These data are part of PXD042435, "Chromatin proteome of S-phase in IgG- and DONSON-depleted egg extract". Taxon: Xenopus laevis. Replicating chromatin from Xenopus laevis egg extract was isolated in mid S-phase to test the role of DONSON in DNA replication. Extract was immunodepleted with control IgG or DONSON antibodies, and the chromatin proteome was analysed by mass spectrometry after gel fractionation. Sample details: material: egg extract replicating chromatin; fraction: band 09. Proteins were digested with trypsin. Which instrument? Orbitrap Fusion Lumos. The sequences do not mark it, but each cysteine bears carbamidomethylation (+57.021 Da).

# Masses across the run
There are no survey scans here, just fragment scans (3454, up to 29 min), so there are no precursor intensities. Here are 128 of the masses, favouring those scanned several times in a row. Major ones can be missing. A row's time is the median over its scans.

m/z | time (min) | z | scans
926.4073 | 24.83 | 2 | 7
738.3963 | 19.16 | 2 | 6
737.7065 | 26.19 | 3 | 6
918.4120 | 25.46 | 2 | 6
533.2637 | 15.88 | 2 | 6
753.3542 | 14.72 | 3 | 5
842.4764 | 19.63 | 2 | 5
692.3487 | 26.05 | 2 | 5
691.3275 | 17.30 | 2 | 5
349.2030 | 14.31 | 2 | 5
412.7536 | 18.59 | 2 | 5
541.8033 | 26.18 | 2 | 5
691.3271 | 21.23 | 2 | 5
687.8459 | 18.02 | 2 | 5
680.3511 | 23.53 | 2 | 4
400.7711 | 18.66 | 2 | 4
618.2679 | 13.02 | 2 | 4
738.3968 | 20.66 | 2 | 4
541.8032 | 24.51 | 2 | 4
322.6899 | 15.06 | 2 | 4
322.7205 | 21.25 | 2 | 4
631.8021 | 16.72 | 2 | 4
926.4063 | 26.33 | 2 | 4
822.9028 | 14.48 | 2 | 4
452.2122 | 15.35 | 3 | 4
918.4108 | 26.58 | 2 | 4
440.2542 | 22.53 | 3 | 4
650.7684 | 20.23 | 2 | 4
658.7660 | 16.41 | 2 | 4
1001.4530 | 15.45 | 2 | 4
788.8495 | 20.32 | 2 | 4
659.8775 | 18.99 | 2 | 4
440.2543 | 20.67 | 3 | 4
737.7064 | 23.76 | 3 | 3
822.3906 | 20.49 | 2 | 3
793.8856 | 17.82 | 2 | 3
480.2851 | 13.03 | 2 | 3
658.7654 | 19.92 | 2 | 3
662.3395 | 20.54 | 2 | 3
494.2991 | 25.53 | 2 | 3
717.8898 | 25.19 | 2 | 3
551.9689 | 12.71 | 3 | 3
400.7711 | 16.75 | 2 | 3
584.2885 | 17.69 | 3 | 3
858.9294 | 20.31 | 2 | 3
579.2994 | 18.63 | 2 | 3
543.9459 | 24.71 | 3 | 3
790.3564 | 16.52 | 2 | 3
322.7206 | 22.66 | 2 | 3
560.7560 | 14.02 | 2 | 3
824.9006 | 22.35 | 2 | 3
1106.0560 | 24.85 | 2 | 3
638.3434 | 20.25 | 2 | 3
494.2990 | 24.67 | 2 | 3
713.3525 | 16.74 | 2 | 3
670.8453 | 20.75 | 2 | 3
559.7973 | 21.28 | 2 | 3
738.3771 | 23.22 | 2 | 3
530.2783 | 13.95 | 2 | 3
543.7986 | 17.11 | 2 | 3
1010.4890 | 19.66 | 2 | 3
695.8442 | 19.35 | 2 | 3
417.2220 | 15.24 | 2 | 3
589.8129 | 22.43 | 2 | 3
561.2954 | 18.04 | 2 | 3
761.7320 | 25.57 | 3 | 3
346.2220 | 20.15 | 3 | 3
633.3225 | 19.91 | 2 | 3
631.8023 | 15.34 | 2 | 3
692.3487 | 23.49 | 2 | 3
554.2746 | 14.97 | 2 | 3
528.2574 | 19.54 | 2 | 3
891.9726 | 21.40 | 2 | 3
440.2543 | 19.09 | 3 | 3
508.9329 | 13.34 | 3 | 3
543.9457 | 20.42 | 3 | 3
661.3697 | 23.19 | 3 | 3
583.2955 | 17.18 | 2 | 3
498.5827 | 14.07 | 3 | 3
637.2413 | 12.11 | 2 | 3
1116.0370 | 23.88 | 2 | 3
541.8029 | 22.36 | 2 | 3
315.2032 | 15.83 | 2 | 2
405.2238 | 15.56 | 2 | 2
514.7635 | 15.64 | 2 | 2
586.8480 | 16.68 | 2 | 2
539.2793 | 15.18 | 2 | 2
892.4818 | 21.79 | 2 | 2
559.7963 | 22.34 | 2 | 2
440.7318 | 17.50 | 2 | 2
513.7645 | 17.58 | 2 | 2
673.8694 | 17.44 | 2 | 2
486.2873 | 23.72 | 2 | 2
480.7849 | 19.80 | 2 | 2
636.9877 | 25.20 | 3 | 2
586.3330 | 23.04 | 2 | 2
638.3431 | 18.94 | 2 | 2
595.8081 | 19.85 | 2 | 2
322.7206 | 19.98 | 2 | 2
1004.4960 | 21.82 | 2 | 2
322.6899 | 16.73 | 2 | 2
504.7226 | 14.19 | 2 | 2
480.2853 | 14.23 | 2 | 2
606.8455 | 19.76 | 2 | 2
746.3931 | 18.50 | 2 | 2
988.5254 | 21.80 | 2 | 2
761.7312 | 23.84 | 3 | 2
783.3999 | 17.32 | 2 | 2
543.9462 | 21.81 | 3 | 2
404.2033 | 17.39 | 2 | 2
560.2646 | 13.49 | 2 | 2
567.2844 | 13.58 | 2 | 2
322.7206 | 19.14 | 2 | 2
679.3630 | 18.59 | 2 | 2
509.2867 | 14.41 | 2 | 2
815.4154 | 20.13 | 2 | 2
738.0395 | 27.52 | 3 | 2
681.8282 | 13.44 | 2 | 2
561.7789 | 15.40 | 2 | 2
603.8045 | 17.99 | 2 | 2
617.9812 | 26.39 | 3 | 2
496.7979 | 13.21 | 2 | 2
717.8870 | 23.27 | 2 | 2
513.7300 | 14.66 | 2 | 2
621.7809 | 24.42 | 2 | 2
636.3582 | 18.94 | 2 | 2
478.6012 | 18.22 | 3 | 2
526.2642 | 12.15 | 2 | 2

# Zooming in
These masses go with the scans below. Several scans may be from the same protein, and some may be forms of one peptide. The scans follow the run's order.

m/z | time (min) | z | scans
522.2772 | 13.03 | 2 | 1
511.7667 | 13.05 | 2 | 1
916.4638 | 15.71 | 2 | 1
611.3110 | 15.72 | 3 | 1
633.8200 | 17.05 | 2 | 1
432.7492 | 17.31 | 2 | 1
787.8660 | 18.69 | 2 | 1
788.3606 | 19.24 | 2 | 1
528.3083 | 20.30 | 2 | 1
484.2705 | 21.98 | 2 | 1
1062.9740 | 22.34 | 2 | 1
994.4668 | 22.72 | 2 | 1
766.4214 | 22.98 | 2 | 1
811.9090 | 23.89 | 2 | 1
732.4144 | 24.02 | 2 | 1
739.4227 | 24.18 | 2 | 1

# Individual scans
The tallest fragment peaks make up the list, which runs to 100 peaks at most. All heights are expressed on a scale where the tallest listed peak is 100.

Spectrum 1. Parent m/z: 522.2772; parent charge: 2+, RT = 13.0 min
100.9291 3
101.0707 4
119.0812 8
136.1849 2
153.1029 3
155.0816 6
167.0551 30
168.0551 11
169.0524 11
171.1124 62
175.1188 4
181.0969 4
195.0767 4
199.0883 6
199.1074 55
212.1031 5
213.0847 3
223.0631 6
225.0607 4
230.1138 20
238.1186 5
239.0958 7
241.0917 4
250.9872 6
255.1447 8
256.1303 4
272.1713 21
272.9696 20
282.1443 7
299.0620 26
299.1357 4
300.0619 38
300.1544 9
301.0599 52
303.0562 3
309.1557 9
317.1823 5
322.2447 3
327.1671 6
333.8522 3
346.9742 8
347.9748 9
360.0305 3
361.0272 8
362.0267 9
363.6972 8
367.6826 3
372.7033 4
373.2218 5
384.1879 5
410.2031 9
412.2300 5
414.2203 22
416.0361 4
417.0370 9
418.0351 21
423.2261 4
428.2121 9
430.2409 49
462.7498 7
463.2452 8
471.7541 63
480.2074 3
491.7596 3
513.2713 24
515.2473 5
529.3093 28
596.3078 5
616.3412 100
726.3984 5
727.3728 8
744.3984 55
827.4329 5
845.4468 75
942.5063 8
ID: TPTQSVGTPR (confidence 99%)
Interpreted peaks:
175.1188  y1
272.1713  y2
373.2218  y3
430.2409  y4
529.3093  y5
616.3412  y6
744.3984  y7
372.7033  y7++
845.4468  y8
423.2261  y8++
942.5063  y9
471.7541  y9++
199.1074  b2
300.1544  b3
428.2121  b4
515.2473  b5
255.1447  y2-NH3
412.2300  y4-H2O
727.3728  y7-NH3
363.6972  y7-H2O++
827.4329  y8-H2O
414.2203  y8-H2O++
462.7498  y9-H2O++
463.2452  y9-NH3++
181.0969  b2-H2O
282.1443  b3-H2O
410.2031  b4-H2O
596.3078  b6-H2O
171.1124  a2
513.2713  parent-H2O++
212.1031  int TQ-H2O
230.1138  int TQ
238.1186  int GTP-H2O
256.1303  int GTP
309.1557  int PTQ-H2O
327.1671  int PTQ
101.0707  Imm-Q

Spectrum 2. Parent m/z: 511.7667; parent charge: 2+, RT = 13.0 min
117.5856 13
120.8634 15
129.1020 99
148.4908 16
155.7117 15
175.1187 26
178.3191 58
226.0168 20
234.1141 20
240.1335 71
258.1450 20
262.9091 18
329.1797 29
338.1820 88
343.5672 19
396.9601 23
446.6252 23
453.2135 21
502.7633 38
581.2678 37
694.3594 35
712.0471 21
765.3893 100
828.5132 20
ID: EKALQDYR (confidence 99%)
Interpreted peaks:
175.1187  y1
338.1820  y2
453.2135  y3
581.2678  y4
765.3893  y6
258.1450  b2
329.1797  b3
240.1335  b2-H2O
502.7633  parent-H2O++

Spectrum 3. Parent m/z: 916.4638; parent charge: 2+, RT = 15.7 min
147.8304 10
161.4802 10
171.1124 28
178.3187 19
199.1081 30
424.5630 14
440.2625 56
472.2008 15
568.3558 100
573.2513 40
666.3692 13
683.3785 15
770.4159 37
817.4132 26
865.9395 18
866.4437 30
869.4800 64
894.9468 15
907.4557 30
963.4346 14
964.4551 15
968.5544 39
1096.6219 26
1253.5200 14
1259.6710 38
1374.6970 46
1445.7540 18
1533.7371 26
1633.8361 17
ID: TPTSADYQVVSDKPAPR (confidence 99%)
Interpreted peaks:
440.2625  y4
568.3558  y5
683.3785  y6
770.4159  y7
869.4800  y8
968.5544  y9
1096.6219  y10
1259.6710  y11
1374.6970  y12
1445.7540  y13
1633.8361  y15
817.4132  y15++
865.9395  y16++
199.1081  b2
573.2513  b6
963.4346  b9
171.1124  a2
907.4557  parent-H2O++
472.2008  int PTSAD
866.4437  y16++ isotope

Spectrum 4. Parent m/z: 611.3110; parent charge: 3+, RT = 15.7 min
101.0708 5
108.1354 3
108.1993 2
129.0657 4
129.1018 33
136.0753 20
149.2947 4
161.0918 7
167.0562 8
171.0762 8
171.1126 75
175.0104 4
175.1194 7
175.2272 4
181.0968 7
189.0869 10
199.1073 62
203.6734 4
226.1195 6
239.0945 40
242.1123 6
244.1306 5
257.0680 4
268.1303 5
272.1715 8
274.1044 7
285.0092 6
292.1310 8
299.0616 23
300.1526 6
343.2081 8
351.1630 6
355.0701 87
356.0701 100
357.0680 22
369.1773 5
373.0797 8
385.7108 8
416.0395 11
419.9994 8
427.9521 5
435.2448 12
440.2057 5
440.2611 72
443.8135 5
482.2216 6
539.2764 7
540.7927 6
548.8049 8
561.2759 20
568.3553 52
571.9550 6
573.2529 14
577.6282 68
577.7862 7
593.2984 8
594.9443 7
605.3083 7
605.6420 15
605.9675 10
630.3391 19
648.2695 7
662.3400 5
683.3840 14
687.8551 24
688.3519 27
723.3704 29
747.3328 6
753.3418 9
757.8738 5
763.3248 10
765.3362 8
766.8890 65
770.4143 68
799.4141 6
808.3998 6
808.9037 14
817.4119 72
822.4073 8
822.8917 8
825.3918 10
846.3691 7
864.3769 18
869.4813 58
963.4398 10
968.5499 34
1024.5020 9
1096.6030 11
Same neutral mass as scan 3, in a different charge state and at about the same time. Recurring here: scan 3's y4, y5, y6, y7, y8, y9, y10 and y15++.
ID: TPTSADYQVVSDKPAPR (confidence 99%)
Interpreted peaks:
175.1194  y1
272.1715  y2
343.2081  y3
440.2611  y4
568.3553  y5
683.3840  y6
770.4143  y7
385.7108  y7++
869.4813  y8
435.2448  y8++
968.5499  y9
1096.6030  y10
548.8049  y10++
630.3391  y11++
687.8551  y12++
723.3704  y13++
766.8890  y14++
817.4119  y15++
577.6282  y16+++
199.1073  b2
300.1526  b3
573.2529  b6
864.3769  b8
963.4398  b9
808.3998  y15-H2O++
808.9037  y15-NH3++
181.0968  b2-H2O
369.1773  b4-H2O
846.3691  b8-H2O
171.1126  a2
605.3083  parent-H2O+++
161.0918  int TS-CO
171.0762  int TS-H2O
189.0869  int TS
244.1306  int DK
274.1044  int SAD
292.1310  int YQ
101.0708  Imm-Q
136.0753  Imm-Y
688.3519  y12++ isotope

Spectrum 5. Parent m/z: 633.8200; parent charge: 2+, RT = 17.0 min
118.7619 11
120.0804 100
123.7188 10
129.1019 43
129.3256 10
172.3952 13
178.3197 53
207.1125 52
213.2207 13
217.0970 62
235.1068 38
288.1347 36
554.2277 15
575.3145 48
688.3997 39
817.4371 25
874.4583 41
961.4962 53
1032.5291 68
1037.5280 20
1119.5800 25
ID: FSASGELGTGNVK (confidence 99%)
Interpreted peaks:
575.3145  y6
688.3997  y7
817.4371  y8
874.4583  y9
961.4962  y10
1032.5291  y11
1119.5800  y12
235.1068  b2
129.1019  y1-H2O
217.0970  b2-H2O
288.1347  b3-H2O
207.1125  a2
120.0804  Imm-F

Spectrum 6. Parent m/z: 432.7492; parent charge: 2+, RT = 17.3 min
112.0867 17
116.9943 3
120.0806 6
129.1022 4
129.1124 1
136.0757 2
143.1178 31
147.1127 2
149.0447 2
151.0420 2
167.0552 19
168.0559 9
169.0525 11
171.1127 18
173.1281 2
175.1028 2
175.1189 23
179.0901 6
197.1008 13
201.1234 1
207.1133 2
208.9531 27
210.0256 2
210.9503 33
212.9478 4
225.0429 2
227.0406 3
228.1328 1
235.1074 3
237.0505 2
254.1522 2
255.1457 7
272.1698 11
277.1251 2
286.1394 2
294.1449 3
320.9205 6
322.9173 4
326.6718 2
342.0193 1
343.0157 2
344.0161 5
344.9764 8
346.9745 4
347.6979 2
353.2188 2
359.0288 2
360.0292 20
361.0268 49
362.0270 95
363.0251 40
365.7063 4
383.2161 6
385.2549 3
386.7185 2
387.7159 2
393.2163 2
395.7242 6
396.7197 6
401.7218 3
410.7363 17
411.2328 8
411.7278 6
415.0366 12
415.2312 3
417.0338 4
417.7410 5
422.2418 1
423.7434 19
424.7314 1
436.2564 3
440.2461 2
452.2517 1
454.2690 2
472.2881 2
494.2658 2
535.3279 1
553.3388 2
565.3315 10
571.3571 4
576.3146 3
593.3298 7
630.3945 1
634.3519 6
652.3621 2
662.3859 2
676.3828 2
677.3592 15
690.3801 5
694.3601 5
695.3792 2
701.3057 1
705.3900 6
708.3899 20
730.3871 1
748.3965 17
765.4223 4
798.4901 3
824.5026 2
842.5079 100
ID: unassigned

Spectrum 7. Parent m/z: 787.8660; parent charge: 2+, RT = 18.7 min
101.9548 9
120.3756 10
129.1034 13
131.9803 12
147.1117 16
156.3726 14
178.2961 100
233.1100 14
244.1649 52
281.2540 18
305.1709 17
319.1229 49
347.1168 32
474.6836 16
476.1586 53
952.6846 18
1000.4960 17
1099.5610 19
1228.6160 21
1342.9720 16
ID: CWEVQDNGQTIPK (confidence 90%)
Interpreted peaks:
147.1117  y1
244.1649  y2
1000.4960  y9
1099.5610  y10
1228.6160  y11
347.1168  b2
476.1586  b3
129.1034  y1-H2O
319.1229  a2

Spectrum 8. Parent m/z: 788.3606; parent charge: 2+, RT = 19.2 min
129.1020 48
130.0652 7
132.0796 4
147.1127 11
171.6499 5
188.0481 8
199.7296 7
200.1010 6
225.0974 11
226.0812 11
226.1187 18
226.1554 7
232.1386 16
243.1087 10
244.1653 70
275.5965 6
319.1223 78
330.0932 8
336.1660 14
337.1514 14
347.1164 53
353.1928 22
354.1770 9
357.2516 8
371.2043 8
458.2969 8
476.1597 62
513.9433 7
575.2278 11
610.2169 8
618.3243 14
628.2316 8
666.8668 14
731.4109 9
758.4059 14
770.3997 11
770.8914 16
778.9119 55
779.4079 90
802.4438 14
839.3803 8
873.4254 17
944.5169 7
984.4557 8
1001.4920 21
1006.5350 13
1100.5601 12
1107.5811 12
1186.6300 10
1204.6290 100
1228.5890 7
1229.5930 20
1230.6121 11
Against scan 7, the neutral mass is about 0.99 Da heavier. Shared peaks include scan 7's b2, b3, y1 and y2. Shifted by that mass: scan 7's y9 to 1001.4920, y10 to 1100.5601, y11 to 1229.5930.
ID: CWEVQDN[Deamidated]GQTIPK (confidence 75%) / CWEVQDNGQ[Deamidated]TIPK (confidence 20%)
The doubt is over which residue is modified.
Interpreted peaks for the first candidate:
147.1127  y1
244.1653  y2
357.2516  y3
458.2969  y4
758.4059  y7
873.4254  y8
1001.4920  y9
1100.5601  y10
1229.5930  y11
347.1164  b2
476.1597  b3
575.2278  b4
129.1020  y1-H2O
226.1554  y2-H2O
984.4557  y9-NH3
319.1223  a2

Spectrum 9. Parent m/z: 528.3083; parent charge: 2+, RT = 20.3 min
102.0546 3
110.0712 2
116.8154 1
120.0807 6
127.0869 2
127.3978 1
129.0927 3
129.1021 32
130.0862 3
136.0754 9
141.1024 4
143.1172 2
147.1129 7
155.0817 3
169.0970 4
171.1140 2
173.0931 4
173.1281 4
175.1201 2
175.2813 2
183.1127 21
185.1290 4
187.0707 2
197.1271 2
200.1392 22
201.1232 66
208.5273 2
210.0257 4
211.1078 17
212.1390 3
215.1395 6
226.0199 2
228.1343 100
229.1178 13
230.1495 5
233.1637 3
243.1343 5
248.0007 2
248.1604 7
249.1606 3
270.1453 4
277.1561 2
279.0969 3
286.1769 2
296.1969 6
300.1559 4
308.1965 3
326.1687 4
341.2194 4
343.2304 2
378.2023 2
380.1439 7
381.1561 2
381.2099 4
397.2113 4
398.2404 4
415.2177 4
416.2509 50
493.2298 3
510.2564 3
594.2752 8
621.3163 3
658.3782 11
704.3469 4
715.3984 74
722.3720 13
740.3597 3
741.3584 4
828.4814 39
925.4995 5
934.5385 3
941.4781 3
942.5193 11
ID: LNIGELPATK (confidence 99%)
Interpreted peaks:
147.1129  y1
248.1604  y2
416.2509  y4
658.3782  y6
715.3984  y7
828.4814  y8
942.5193  y9
228.1343  b2
341.2194  b3
398.2404  b4
129.1021  y1-H2O
130.0862  y1-NH3
230.1495  y2-H2O
925.4995  y9-NH3
211.1078  b2-NH3
381.2099  b4-NH3
510.2564  b5-NH3
200.1392  a2
141.1024  int PA-CO
143.1172  int IG-CO
155.0817  int AT-H2O
169.0970  int PA
171.1140  int IG
173.0931  int AT
187.0707  int GE
215.1395  int EL-CO
243.1343  int EL
270.1453  int PAT
300.1559  int IGE
397.2113  int GELP
102.0546  Imm-E

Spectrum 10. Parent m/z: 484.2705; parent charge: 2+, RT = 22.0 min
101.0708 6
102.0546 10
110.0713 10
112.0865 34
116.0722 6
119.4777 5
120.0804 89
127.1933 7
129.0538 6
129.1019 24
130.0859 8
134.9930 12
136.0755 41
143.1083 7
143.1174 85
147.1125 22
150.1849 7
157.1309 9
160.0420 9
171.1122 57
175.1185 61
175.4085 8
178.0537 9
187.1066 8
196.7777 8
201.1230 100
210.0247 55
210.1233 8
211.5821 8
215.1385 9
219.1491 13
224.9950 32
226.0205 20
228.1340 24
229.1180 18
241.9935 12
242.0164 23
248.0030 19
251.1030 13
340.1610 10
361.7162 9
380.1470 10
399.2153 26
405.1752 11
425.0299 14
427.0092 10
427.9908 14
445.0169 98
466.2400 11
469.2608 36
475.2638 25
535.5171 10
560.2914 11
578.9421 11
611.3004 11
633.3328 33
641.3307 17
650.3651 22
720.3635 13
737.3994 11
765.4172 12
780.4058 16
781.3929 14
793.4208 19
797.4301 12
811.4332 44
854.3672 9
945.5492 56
ID: none found

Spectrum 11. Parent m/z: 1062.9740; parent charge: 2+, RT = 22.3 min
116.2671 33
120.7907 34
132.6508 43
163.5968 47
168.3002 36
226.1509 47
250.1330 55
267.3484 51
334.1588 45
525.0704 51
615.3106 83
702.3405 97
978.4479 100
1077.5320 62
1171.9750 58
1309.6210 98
ID: AEDNADTVTMVFESPNQEK (confidence 90%)
Interpreted peaks:
615.3106  y5
702.3405  y6
978.4479  y8
1077.5320  y9
1309.6210  y11

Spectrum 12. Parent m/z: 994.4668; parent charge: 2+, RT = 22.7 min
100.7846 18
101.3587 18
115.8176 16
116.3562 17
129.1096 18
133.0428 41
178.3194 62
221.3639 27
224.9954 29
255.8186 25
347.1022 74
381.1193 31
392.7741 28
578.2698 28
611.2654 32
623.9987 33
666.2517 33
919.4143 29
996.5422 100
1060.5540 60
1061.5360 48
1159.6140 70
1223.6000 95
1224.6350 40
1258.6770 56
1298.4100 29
ID: GYCADVVYPM[Oxidation]AVVATAER (confidence 60%) / something unlisted (confidence 40%)
Interpreted peaks:
1060.5540  y10
1223.6000  y11
381.1193  b3
666.2517  b6
996.5422  y10-CH4SO
1159.6140  y11-CH4SO
1258.6770  y12-CH4SO
347.1022  int CAD
133.0428  Imm-C(cam)

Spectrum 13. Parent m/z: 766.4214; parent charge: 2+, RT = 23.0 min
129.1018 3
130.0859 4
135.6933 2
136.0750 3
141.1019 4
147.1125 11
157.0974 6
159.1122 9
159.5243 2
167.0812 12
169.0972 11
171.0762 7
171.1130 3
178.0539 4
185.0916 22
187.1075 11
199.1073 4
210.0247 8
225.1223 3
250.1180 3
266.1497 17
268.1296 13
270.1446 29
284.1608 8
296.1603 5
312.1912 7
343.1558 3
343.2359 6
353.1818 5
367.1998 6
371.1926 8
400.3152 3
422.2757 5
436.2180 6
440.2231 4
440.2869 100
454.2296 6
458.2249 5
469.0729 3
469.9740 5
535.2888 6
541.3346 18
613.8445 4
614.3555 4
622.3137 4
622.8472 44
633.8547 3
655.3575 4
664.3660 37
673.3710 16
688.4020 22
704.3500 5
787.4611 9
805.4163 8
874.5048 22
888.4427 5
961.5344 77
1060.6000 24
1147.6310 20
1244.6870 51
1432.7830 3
ID: VSTPSVSSVFTPPVK (confidence 99%)
Interpreted peaks:
147.1125  y1
343.2359  y3
440.2869  y4
541.3346  y5
688.4020  y6
874.5048  y8
961.5344  y9
1060.6000  y10
1147.6310  y11
1244.6870  y12
622.8472  y12++
673.3710  y13++
187.1075  b2
129.1018  y1-H2O
130.0859  y1-NH3
422.2757  y4-H2O
613.8445  y12-H2O++
664.3660  y13-H2O++
169.0972  b2-H2O
270.1446  b3-H2O
367.1998  b4-H2O
454.2296  b5-H2O
159.1122  a2
157.0974  int PS-CO
167.0812  int PS-H2O
171.1130  int TP-CO
185.0916  int PS
199.1073  int TP
266.1497  int PSV-H2O
284.1608  int PSV
296.1603  int TPP
371.1926  int PSVS
458.2249  int PSVSS

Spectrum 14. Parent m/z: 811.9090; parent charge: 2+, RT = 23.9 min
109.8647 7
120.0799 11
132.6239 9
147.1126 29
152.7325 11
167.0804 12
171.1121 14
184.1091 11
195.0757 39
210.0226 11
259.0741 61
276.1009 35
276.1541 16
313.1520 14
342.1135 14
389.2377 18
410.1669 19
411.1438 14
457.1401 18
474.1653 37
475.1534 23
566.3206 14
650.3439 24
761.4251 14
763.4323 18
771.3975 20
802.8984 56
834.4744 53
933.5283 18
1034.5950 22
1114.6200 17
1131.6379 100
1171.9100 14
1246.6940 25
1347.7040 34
ID: QM[Oxidation]TDPTVALNFLEK (confidence 99%)
Interpreted peaks:
147.1126  y1
276.1541  y2
389.2377  y3
650.3439  y5
763.4323  y6
834.4744  y7
933.5283  y8
1034.5950  y9
1131.6379  y10
566.3206  y10++
1347.7040  y12
276.1009  b2
1114.6200  y10-NH3
259.0741  b2-NH3
313.1520  b3-CH4SO
474.1653  b4-H2O
475.1534  b4-NH3
802.8984  parent-H2O++
171.1121  int VA
120.0799  Imm-F

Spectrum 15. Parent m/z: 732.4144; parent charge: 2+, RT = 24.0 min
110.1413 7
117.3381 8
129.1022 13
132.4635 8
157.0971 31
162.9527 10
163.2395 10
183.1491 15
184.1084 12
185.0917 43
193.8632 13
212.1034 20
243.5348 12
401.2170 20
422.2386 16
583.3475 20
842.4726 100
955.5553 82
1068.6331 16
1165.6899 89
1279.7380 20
ID: SPNPLLSIQLPER (confidence 99%)
Interpreted peaks:
401.2170  y3
842.4726  y7
955.5553  y8
1068.6331  y9
1165.6899  y10
583.3475  y10++
1279.7380  y11
185.0917  b2
157.0971  a2
184.1084  int PN-CO
212.1034  int PN
422.2386  int PNPL

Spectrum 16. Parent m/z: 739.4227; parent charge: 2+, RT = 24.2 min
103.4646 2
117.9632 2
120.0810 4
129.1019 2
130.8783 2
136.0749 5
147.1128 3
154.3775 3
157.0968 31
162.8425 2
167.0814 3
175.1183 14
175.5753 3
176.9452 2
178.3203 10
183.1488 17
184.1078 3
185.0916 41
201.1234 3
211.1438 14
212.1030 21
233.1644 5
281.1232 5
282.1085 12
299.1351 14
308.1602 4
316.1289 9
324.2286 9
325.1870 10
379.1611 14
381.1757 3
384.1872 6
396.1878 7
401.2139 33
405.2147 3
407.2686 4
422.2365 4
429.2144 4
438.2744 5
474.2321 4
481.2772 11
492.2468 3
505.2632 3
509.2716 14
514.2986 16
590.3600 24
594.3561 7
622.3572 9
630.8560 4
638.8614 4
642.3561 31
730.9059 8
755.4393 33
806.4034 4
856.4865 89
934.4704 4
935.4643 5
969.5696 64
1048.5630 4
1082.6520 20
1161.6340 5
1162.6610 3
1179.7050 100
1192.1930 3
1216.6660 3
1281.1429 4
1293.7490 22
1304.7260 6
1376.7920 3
ID: SPNPLLTLQLPER (confidence 99%)
Interpreted peaks:
175.1183  y1
401.2139  y3
514.2986  y4
642.3561  y5
755.4393  y6
856.4865  y7
969.5696  y8
1082.6520  y9
1179.7050  y10
590.3600  y10++
1293.7490  y11
185.0916  b2
299.1351  b3
396.1878  b4
509.2716  b5
622.3572  b6
384.1872  y3-NH3
638.8614  y11-NH3++
167.0814  b2-H2O
281.1232  b3-H2O
282.1085  b3-NH3
379.1611  b4-NH3
492.2468  b5-NH3
157.0968  a2
481.2772  a5
594.3561  a6
730.9059  parent-NH3++
183.1488  int PL-CO
184.1078  int PN-CO
211.1438  int PL
212.1030  int PN
324.2286  int PLL
325.1870  int NPL
422.2365  int PNPL

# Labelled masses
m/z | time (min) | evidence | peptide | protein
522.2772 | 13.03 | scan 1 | TPTQSVGTPR | Nucleoporin NUP53 (I1VEB0)
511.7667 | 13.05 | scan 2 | EKALQDYR | psmc6.L
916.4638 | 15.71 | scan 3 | TPTSADYQVVSDKPAPR | Nucleoporin NUP53 (I1VEB0)
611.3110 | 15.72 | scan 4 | TPTSADYQVVSDKPAPR | Nucleoporin NUP53 (I1VEB0)
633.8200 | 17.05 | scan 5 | FSASGELGTGNVK | pcna
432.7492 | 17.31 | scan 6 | unassigned | -
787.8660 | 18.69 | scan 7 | CWEVQDNGQTIPK | rae1.S
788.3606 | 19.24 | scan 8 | CWEVQDN[Deamidated]GQTIPK (site uncertain) | rae1.S
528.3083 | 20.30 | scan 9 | LNIGELPATK | psmd13.S
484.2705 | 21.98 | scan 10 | unassigned | -
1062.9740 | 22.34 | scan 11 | AEDNADTVTMVFESPNQEK | pcna
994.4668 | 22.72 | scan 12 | GYCADVVYPM[Oxidation]AVVATAER (uncertain) | rae1.S, if the peptide is right
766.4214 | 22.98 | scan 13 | VSTPSVSSVFTPPVK | Nucleoporin NUP53 (I1VEB0)
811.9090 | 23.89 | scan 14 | QM[Oxidation]TDPTVALNFLEK | psmd13.S
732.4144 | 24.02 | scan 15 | SPNPLLSIQLPER | rae1.S
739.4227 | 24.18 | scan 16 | SPNPLLTLQLPER | a variant or close relative of rae1.S

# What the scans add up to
- Scans 1, 3, 4 and 13: 3 peptides of Nucleoporin NUP53 (I1VEB0). These scans cover residues 248-262, 266-275 and 288-304 of its 320 residues.
- Scans 5 and 11: 2 peptides of Proliferating cell nuclear antigen (pcna, P18248). These scans cover residues 92-110 and 169-181 of its 261 residues.
- Scans 7, 8, 15 and 16: 3 peptides of Rae1 protein homolog (rae1.S, Q7ZZY7) or of its close relatives. Scan 12 may belong here too.
- Scans 9 and 14: 2 peptides of 26S proteasome non-ATPase regulatory subunit 13 (psmd13.S, Q66IX2). These scans cover residues 88-101 and 125-134 of its 378 residues.